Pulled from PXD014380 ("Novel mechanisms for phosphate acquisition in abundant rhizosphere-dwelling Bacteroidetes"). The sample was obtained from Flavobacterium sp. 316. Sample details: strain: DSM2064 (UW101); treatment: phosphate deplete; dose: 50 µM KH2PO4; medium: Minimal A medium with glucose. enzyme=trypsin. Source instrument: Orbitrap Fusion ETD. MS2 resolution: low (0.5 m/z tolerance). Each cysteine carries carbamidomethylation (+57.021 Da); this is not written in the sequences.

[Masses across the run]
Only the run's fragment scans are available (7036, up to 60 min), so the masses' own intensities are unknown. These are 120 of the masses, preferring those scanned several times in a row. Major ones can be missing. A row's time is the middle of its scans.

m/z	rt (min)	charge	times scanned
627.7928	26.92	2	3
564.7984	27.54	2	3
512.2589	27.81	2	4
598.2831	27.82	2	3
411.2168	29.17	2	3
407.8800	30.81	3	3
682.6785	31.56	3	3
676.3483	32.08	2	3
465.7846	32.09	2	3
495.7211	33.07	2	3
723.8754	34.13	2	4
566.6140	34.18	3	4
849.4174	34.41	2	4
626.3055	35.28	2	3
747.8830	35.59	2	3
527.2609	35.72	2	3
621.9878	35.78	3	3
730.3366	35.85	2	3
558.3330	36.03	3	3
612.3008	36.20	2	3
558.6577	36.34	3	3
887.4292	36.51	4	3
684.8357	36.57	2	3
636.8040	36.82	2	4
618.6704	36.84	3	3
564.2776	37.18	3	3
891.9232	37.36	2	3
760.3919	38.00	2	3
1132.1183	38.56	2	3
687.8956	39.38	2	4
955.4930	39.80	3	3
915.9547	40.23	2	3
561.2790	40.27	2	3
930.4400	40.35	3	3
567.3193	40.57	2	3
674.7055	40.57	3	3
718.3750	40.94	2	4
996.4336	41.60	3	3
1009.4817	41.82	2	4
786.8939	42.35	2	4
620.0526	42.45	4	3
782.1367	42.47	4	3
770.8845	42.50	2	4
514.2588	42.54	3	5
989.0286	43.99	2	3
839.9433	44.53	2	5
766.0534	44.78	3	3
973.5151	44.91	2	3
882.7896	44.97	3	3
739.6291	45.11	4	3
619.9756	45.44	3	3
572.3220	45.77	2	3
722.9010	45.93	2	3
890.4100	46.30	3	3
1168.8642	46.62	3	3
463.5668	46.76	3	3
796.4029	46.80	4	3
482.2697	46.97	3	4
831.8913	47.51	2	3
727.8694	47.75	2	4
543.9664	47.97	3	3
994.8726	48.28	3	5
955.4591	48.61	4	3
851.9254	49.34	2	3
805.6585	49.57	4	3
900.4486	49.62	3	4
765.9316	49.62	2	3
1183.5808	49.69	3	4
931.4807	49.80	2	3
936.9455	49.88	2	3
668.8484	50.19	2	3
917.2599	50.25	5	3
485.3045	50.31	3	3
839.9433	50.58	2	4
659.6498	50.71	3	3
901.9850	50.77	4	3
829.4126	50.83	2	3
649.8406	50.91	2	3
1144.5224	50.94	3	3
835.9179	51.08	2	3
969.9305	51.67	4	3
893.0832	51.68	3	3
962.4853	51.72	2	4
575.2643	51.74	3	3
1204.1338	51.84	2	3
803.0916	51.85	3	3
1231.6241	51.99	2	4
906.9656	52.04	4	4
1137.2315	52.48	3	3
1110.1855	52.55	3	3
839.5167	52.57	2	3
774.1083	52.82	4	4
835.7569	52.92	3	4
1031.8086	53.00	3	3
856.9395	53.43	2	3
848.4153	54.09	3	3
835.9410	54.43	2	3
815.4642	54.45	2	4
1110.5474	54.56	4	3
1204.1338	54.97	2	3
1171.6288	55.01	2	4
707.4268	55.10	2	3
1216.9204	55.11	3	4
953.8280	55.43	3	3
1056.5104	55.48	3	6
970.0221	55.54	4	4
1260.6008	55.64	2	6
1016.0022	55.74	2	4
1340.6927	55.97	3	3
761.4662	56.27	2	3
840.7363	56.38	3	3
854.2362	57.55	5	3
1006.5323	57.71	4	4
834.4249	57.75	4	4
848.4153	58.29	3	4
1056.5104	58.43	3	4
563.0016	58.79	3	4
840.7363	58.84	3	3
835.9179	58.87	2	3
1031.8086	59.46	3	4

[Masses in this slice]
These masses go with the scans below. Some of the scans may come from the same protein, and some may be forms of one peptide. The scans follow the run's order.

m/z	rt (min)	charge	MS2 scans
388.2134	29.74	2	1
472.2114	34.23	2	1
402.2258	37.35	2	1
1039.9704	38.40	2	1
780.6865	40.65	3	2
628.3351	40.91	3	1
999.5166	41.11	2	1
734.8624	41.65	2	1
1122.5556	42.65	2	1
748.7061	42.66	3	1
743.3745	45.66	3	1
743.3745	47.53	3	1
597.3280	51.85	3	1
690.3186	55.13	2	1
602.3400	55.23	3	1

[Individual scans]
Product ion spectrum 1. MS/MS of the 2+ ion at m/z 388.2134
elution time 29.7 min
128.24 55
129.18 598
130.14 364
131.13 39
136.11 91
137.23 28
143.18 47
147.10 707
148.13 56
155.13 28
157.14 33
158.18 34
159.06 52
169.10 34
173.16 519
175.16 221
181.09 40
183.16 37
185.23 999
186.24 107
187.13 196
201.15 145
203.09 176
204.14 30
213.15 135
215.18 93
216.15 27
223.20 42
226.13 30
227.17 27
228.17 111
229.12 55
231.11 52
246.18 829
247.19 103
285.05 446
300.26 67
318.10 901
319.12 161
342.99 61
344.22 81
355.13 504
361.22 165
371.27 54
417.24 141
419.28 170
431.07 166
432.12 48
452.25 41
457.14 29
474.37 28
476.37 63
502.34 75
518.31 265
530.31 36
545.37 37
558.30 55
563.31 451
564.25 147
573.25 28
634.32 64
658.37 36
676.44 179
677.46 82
Identified fragments:
ion	m/z
y1-H2O	129.18
y1	147.10
a2	185.23
b2	213.15
y2-H2O	228.17
y2	246.18
b3	300.26
y3-NH3	344.22
y3	361.22
b5	530.31
y5	563.31
y5 M+1	564.25
y6-H2O	658.37
y6	676.44
y6 M+1	677.46
Proposed peptide: VLSDDVK
Confidence: near certain, 99%
Source protein: peptidylprolyl isomerase (NU08_3701, A0A444VUJ9, Flavobacterium anhuiense)

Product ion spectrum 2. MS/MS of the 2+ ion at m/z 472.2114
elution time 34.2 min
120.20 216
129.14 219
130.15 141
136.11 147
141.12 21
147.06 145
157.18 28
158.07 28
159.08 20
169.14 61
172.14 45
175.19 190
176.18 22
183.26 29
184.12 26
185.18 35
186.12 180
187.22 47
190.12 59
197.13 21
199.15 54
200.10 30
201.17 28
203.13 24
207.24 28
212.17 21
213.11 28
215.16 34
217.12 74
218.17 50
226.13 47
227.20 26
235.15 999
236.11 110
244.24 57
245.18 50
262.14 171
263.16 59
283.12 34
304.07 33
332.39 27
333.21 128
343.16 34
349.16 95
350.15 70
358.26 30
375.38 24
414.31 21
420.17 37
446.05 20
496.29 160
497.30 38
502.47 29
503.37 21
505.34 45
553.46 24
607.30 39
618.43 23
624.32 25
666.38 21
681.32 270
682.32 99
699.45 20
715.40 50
Identified fragments:
ion	m/z
imm F	120.20
y1-H2O	129.14
imm Y	136.11
y1	147.06
a2	235.15
y2	262.14
b2	263.16
y3	333.21
y4	496.29
y4 M+1	497.30
y5-NH3	607.30
y5	624.32
y6	681.32
b6	682.32
Proposed peptide: DFGQYADK
Confidence: near certain, 98%
Source protein: Dipeptidyl-peptidase (EJB19_03705, A0AA94JRK8, Flavobacterium columnare)

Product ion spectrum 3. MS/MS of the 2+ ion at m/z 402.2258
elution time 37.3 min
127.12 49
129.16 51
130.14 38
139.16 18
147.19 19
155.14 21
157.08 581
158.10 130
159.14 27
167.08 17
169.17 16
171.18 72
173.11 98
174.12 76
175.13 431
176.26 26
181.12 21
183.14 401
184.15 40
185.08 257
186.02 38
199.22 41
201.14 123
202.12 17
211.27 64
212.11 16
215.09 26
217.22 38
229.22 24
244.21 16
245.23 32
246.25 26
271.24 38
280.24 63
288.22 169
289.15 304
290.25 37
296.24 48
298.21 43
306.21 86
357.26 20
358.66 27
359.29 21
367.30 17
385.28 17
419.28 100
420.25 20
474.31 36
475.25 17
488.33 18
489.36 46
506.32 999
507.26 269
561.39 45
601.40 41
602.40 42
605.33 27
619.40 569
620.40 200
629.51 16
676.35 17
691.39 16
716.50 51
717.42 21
Identified fragments:
ion	m/z
a2	157.08
y1	175.13
b2	185.08
b3-H2O	280.24
y2-H2O	288.22
y2-NH3	289.15
b3	298.21
y2	306.21
a4	357.26
b4	385.28
y3	419.28
y3 M+1	420.25
y4-NH3	489.36
y4	506.32
y4 M+1	507.26
y5-NH3	602.40
y5	619.40
y5 M+1	620.40
y6	716.50
y6 M+1	717.42
Proposed peptide: SPISIMR
Confidence: near certain, 99%
Source protein: Lipoprotein (BB050_02990, A0AAC9D1T7, Flavobacterium anhuiense)

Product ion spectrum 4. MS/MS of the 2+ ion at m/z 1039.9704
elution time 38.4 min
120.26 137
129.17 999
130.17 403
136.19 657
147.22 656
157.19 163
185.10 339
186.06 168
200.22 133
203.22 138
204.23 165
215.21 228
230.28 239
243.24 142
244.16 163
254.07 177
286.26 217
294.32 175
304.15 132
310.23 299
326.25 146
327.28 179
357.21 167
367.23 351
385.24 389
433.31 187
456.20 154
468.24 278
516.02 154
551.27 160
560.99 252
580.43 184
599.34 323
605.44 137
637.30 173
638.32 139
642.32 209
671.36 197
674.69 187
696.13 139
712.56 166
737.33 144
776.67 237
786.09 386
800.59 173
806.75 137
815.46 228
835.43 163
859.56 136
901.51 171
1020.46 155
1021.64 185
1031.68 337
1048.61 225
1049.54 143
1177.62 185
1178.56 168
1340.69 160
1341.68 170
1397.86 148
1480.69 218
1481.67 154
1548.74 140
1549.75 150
Identified fragments: no assignments
Proposed peptide: no reliable match

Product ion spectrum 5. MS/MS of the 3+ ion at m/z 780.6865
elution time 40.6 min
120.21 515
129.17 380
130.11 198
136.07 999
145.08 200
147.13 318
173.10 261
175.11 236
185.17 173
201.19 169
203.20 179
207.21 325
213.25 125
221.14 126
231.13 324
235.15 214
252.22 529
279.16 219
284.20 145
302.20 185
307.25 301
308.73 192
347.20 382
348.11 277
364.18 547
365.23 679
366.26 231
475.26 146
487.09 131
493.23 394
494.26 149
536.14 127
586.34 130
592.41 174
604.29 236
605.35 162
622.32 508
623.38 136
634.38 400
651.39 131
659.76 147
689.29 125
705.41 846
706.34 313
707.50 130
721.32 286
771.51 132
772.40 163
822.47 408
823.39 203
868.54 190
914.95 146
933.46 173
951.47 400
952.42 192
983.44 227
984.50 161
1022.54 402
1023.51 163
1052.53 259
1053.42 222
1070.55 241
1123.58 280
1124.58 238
Identified fragments:
ion	m/z
imm F	120.21
y1-H2O	129.17
imm Y	136.07
y1	147.13
b2-NH3	235.15
b2	252.22
y2	307.25
b3-H2O or y3-NH3	347.20
y3	364.18
b3	365.23
b3 M+1	366.26
y4-H2O	475.26
y4	493.23
y4 M+1	494.26
b10++	536.14
y5-H2O	604.29
y5	622.32
y5 M+1	623.38
b6	634.38
b12++	659.76
b7	705.41
b7 M+1	706.34
y6	721.32
y7	822.47
y7 M+1	823.39
b8	868.54
y8-H2O	933.46
y8	951.47
y8 M+1	952.42
b9	983.44
b9 M+1	984.50
y9	1022.54
y9 M+1	1023.51
b10-H2O	1052.53
b10	1070.55
y10	1123.58
y10 M+1	1124.58
Proposed peptide: HNIPTAAYDSFTAETVEEGCK
Confidence: near certain, 99%
Source protein: Phosphoribosylamine--glycine ligase (purD, A0ABY0LBZ9, Flavobacterium anhuiense)

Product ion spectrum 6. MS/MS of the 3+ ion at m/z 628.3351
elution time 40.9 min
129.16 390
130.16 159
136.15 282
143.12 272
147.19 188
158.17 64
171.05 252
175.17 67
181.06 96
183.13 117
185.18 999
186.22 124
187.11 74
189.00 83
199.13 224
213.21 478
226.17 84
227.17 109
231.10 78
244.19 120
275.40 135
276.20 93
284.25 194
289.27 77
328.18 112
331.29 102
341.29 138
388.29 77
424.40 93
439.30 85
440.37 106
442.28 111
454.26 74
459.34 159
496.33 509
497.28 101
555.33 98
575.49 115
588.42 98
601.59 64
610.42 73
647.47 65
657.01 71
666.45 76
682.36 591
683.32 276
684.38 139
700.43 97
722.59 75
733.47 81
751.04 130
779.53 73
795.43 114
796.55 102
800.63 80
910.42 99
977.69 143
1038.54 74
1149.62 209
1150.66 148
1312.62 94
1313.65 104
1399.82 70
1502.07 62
Identified fragments:
ion	m/z
y1-H2O	129.16
imm Y	136.15
y1	147.19
a2	185.18
b2	213.21
y2	275.40
b3	284.25
y3	388.29
y4-NH3	442.28
y4	459.34
y10++	575.49
y11++	657.01
y12++	700.43
y13++	751.04
y14++	800.63
y8	977.69
y10	1149.62
y10 M+1	1150.66
y11	1312.62
y12	1399.82
Proposed peptide: VIAVTSYGDDFQQAIKK
Confidence: near certain, 99%
Source protein: Phosphoribosylamine--glycine ligase (purD, A0ABY0LBZ9, Flavobacterium anhuiense)

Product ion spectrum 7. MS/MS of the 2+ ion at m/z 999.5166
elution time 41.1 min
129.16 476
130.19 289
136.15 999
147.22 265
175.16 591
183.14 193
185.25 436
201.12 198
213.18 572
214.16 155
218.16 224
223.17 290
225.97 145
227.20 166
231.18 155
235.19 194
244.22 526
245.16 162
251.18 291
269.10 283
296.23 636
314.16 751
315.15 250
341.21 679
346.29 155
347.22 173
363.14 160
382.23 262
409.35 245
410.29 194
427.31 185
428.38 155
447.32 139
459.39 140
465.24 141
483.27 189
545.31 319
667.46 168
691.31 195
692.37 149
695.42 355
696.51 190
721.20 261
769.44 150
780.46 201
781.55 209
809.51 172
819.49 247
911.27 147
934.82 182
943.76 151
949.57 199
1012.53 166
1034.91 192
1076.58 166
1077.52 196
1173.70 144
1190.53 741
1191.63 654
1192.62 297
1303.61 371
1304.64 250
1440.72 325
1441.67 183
Identified fragments:
ion	m/z
y1	175.16
a2	185.25
b2	213.18
b3-H2O	296.23
b3	314.16
b4-H2O	409.35
b4	427.31
y5	545.31
a6	667.46
b6	695.42
b6 M+1	696.51
a7	780.46
y7	819.49
y9	1076.58
y10	1190.53
y10 M+1	1191.63
y11	1303.61
y11 M+1	1304.64
y12	1440.72
y12 M+1	1441.67
Proposed peptide: IVTLMHINQENCGTLVR
Confidence: near certain, 99%
Source protein: Lipoprotein (BB050_02990, A0AAC9D1T7, Flavobacterium anhuiense)

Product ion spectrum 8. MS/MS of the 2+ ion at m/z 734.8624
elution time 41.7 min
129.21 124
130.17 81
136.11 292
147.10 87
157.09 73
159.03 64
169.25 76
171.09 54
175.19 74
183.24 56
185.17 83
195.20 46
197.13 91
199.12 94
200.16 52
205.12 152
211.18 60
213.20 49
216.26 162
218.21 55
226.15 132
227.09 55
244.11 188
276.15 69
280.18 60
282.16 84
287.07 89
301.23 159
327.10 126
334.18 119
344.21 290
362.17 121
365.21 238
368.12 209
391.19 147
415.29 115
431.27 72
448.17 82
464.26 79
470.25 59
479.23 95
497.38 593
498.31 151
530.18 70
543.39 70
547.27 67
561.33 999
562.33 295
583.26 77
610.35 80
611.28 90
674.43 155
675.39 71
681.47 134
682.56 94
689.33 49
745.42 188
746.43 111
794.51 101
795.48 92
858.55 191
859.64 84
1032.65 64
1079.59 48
Identified fragments:
ion	m/z
y1-H2O	129.21
imm Y	136.11
y1	147.10
y2	218.21
b2-H2O	226.15
b2	244.11
y3	365.21
b3	391.19
b4-NH3	431.27
b4	448.17
y4	464.26
y5-H2O	543.39
y5	561.33
y5 M+1	562.33
a5	583.26
b5	611.28
y6	674.43
y6 M+1	675.39
y7	745.42
y7 M+1	746.43
y8	858.55
y8 M+1	859.64
Proposed peptide: NEM[Oxidation]GYIAIPVM[Oxidation]AK
Confidence: near certain, 99%
Source protein: Outer membrane protein beta-barrel domain-containing protein (BB050_02377, A0AAC9D0F6, Flavobacterium anhuiense)

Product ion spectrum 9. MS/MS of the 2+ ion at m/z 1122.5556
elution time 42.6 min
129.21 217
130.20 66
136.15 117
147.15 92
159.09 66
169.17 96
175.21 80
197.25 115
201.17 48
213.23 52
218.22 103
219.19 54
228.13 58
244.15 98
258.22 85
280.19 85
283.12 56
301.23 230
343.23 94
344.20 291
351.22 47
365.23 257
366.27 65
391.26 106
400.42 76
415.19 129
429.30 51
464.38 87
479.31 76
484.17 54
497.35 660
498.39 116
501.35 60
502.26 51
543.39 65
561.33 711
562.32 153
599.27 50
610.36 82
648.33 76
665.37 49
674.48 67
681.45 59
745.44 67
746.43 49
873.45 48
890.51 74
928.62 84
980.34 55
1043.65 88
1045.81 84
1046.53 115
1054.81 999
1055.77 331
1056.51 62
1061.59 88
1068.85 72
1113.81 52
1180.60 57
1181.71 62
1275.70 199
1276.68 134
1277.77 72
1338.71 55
Compared with scan 8, this peptide measures about 775.39 Da heavier. Recurring here: that scan's y1, y2, y3, y4, y5, y6 and y7.
Identified fragments:
ion	m/z
y1-H2O	129.21
imm Y	136.15
y1	147.15
b2	159.09
y2-NH3	201.17
y2	218.22
b3	258.22
y3	365.23
y3 M+1	366.27
y4	464.38
b5-NH3	484.17
b5	501.35
y5-H2O	543.39
y5	561.33
y5 M+1	562.32
b6	648.33
y6	674.48
y7	745.44
b8-NH3	873.45
b8	890.51
y18++	1043.65
y10-NH3	1061.59
p-H2O++	1113.81
Proposed peptide: SAVQDFKNEM[Oxidation]GYIAIPVM[Oxidation]AK
Confidence: near certain, 99%
Source protein: Outer membrane protein beta-barrel domain-containing protein (BB050_02377, A0AAC9D0F6, Flavobacterium anhuiense)

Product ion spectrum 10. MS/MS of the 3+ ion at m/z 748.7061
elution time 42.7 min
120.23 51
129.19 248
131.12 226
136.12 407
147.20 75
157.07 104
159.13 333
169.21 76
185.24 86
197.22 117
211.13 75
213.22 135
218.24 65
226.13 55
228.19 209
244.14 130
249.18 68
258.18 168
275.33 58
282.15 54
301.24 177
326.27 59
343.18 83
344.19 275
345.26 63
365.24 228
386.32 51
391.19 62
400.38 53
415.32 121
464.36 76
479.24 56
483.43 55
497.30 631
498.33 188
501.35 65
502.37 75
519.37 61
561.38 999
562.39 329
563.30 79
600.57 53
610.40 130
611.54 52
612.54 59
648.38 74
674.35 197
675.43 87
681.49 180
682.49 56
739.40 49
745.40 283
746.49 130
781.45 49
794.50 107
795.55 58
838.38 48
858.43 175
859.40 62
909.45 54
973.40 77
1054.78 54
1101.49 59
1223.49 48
The same neutral mass as scan 9, in a different charge state and at about the same time. Recurring here: that scan's b6, y1, y2, y3, y4, y5, y6 and y7.
Identified fragments:
ion	m/z
imm F	120.23
y1-H2O	129.19
a2	131.12
imm Y	136.12
y1	147.20
b2	159.13
y2	218.24
b3	258.18
y3	365.24
b4	386.32
y4	464.36
b5	501.35
y5	561.38
y5 M+1	562.39
b11++	612.54
b6	648.38
y6	674.35
y6 M+1	675.43
y7	745.40
y7 M+1	746.49
y8	858.43
y8 M+1	859.40
b11	1223.49
Proposed peptide: SAVQDFKNEM[Oxidation]GYIAIPVM[Oxidation]AK
Confidence: near certain, 99%
Source protein: Outer membrane protein beta-barrel domain-containing protein (BB050_02377, A0AAC9D0F6, Flavobacterium anhuiense)

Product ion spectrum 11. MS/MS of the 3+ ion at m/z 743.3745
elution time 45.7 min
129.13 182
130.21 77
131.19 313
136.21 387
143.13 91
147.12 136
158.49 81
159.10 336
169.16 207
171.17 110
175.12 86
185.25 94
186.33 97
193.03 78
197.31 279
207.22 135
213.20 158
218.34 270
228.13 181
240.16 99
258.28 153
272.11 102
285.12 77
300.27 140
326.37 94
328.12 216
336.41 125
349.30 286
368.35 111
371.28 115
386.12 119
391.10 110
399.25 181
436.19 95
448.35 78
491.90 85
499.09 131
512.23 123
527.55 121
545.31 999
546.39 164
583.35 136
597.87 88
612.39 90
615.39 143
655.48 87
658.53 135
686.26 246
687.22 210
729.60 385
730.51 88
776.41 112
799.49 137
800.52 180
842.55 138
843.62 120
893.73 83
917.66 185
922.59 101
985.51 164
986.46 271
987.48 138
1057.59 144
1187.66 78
Compared with scan 10, this peptide measures about 15.99 Da lighter. The peaks in common include that scan's b2, b3, b4, b11++, y1 and y2. Shifted by that mass: scan 10's y3 to 349.30, y4 to 448.35, y5 to 545.31, y6 to 658.53, y7 to 729.60.
Identified fragments:
ion	m/z
y1-H2O	129.13
a2	131.19
imm Y	136.21
y1	147.12
b2	159.10
y2	218.34
b3-H2O	240.16
b3	258.28
y3	349.30
b4-H2O	368.35
b4	386.12
y4	448.35
y5	545.31
y5 M+1	546.39
b11++	612.39
y16+++	615.39
y6	658.53
y7	729.60
y7 M+1	730.51
b7	776.41
y8 or b15++	842.55
y17++	986.46
Proposed peptide: SAVQDFKNEM[Oxidation]GYIAIPVMAK
Confidence: near certain, 99%
Source protein: Outer membrane protein beta-barrel domain-containing protein (BB050_02377, A0AAC9D0F6, Flavobacterium anhuiense)

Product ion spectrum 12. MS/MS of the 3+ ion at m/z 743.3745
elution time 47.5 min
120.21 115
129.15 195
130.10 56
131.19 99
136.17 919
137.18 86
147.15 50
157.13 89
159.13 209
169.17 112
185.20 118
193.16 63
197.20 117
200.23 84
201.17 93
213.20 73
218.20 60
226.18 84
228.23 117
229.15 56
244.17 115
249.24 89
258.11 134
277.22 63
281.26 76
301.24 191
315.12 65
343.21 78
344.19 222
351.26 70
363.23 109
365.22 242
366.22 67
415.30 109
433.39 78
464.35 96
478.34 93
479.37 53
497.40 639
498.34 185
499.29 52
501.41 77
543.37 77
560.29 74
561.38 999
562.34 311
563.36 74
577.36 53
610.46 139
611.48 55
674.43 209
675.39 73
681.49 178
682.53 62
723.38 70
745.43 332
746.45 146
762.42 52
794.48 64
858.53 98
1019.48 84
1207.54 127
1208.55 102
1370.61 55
The same precursor as scan 11, but 2 min later. A modification may sit on another residue here, which would move the fragments between the two sites. Recurring here: scan 11's b2, b3, y1 and y2.
Identified fragments:
ion	m/z
imm F	120.21
y1-H2O	129.15
a2	131.19
imm Y	136.17
y1	147.15
b2	159.13
y2-H2O	200.23
y2-NH3	201.17
y2	218.20
b3	258.11
y5++	281.26
y3	365.22
y3 M+1	366.22
y4	464.35
b5	501.41
y5-H2O	543.37
y5	561.38
y5 M+1	562.34
y6	674.43
y6 M+1	675.39
y7	745.43
y7 M+1	746.45
y8	858.53
b9	1019.48
b11	1207.54
b11 M+1	1208.55
b12	1370.61
Proposed peptide: SAVQDFKNEMGYIAIPVM[Oxidation]AK
Confidence: near certain, 99%
Source protein: Outer membrane protein beta-barrel domain-containing protein (BB050_02377, A0AAC9D0F6, Flavobacterium anhuiense)

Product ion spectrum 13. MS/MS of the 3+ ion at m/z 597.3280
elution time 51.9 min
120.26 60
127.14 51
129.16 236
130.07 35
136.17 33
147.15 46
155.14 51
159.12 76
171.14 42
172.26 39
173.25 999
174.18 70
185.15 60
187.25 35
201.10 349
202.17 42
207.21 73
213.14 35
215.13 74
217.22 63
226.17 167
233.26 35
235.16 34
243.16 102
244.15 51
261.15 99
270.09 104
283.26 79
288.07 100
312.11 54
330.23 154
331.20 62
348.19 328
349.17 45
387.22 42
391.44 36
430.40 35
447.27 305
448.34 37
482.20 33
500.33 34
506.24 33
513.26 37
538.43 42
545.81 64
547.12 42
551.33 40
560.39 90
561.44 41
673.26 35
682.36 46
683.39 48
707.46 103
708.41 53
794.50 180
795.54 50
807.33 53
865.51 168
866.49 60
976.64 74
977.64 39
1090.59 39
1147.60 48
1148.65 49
Identified fragments:
ion	m/z
y1-H2O	129.16
y1	147.15
a2	173.25
b2	201.10
y2-H2O	243.16
y2	261.15
b3-H2O	270.09
b3	288.07
y3-H2O	330.23
y3	348.19
y4	447.27
y4 M+1	448.34
y10++	545.81
y5	560.39
y5 M+1	561.44
b7-H2O	682.36
y6	707.46
y6 M+1	708.41
y7	794.50
y8	865.51
y8 M+1	866.49
y10	1090.59
y11	1147.60
Proposed peptide: SLSLELGPQASFLVSNK
Confidence: near certain, 99%
Source protein: Outer membrane protein beta-barrel domain-containing protein (BB050_02377, A0AAC9D0F6, Flavobacterium anhuiense)

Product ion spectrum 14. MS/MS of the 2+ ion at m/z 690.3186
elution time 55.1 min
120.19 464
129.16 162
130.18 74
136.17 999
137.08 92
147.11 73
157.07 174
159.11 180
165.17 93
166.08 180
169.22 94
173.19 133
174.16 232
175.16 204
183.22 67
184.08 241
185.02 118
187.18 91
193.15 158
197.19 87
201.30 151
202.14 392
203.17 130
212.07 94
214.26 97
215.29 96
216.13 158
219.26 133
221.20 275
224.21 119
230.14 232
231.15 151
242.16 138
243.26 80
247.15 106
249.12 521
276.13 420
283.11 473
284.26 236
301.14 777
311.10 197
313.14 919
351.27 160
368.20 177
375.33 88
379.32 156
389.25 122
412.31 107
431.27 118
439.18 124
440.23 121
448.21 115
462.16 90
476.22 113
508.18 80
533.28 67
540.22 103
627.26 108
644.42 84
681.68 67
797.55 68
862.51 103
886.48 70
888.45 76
Identified fragments:
ion	m/z
imm F	120.19
imm Y	136.17
y1	166.08
a2	174.16
b2-H2O	184.08
b2	202.14
b3-H2O	283.11
b3	301.14
y2	313.14
b4-NH3	431.27
b4	448.21
y3	476.22
y4	533.28
b9-H2O	886.48
Proposed peptide: NSVFQLSAGYM[Oxidation]F
Confidence: near certain, 99%
Source protein: Outer membrane protein beta-barrel domain-containing protein (BB050_02377, A0AAC9D0F6, Flavobacterium anhuiense)

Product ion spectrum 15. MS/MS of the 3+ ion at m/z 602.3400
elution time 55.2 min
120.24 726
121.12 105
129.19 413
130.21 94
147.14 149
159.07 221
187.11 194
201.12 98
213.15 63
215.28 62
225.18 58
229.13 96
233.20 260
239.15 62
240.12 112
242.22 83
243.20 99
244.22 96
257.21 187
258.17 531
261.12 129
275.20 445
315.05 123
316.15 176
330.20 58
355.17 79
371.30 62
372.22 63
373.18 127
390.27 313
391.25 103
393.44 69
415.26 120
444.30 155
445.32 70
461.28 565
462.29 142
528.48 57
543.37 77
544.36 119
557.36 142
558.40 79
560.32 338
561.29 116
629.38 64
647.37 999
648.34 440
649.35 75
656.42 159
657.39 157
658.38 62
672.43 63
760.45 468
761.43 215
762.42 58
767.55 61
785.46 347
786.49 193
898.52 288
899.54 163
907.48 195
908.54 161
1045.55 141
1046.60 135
Identified fragments:
ion	m/z
imm F	120.24
y1-H2O	129.19
y1	147.14
b2-NH3	225.18
b2	242.22
y2-H2O	257.21
y2-NH3	258.17
y2	275.20
y3-H2O	372.22
y3-NH3	373.18
y3	390.27
y3 M+1	391.25
b7++	393.44
b4	444.30
y4	461.28
y4 M+1	462.29
y5-NH3	543.37
b5	557.36
y5	560.32
y5 M+1	561.29
y6-H2O	629.38
y6	647.37
y6 M+1	648.34
b6	656.42
y12-H2O++	672.43
y7	760.45
y7 M+1	761.43
b7-H2O	767.55
b7	785.46
b7 M+1	786.49
b8	898.52
b8 M+1	899.54
y8	907.48
b9	1045.55
Proposed peptide: LKSDLVELFLSVADQK
Confidence: near certain, 99%
Source protein: Phosphoribosylamine--glycine ligase (purD, A0ABY0LBZ9, Flavobacterium anhuiense)

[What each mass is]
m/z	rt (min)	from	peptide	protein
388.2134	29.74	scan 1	VLSDDVK	peptidylprolyl isomerase (A0A444VUJ9)
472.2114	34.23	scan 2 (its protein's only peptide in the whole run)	DFGQYADK	Dipeptidyl-peptidase (A0AA94JRK8) (rests on one peptide)
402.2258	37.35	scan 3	SPISIMR	Lipoprotein (A0AAC9D1T7)
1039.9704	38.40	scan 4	unknown	-
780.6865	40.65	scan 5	HNIPTAAYDSFTAETVEEGCK	purD
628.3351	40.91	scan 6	VIAVTSYGDDFQQAIKK	purD
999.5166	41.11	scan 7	IVTLMHINQENCGTLVR	Lipoprotein (A0AAC9D1T7)
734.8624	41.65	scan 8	NEM[Oxidation]GYIAIPVM[Oxidation]AK	Outer membrane protein beta-barrel domain-containing protein (A0AAC9D0F6)
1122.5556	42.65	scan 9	SAVQDFKNEM[Oxidation]GYIAIPVM[Oxidation]AK	Outer membrane protein beta-barrel domain-containing protein (A0AAC9D0F6)
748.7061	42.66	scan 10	SAVQDFKNEM[Oxidation]GYIAIPVM[Oxidation]AK	Outer membrane protein beta-barrel domain-containing protein (A0AAC9D0F6)
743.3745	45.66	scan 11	SAVQDFKNEM[Oxidation]GYIAIPVMAK	Outer membrane protein beta-barrel domain-containing protein (A0AAC9D0F6)
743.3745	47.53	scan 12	SAVQDFKNEMGYIAIPVM[Oxidation]AK	Outer membrane protein beta-barrel domain-containing protein (A0AAC9D0F6)
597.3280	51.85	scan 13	SLSLELGPQASFLVSNK	Outer membrane protein beta-barrel domain-containing protein (A0AAC9D0F6)
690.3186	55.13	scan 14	NSVFQLSAGYM[Oxidation]F	Outer membrane protein beta-barrel domain-containing protein (A0AAC9D0F6)
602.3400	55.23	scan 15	LKSDLVELFLSVADQK	purD

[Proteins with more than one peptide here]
- Scans 3 and 7: 2 peptides of Lipoprotein (BB050_02990, A0AAC9D1T7, Flavobacterium anhuiense). These scans cover residues 100-116 and 143-149 of its 188 residues.
- Scans 5, 6 and 15: 3 peptides of Phosphoribosylamine--glycine ligase (purD, A0ABY0LBZ9, Flavobacterium anhuiense). These scans cover residues 117-137, 306-321 and 384-400 of its 424 residues.
- Scans 8, 9, 10, 11, 12, 13 and 14: 4 peptides of Outer membrane protein beta-barrel domain-containing protein (BB050_02377, A0AAC9D0F6, Flavobacterium anhuiense). These scans cover residues 86-105, 111-127 and 175-186 of its 186 residues.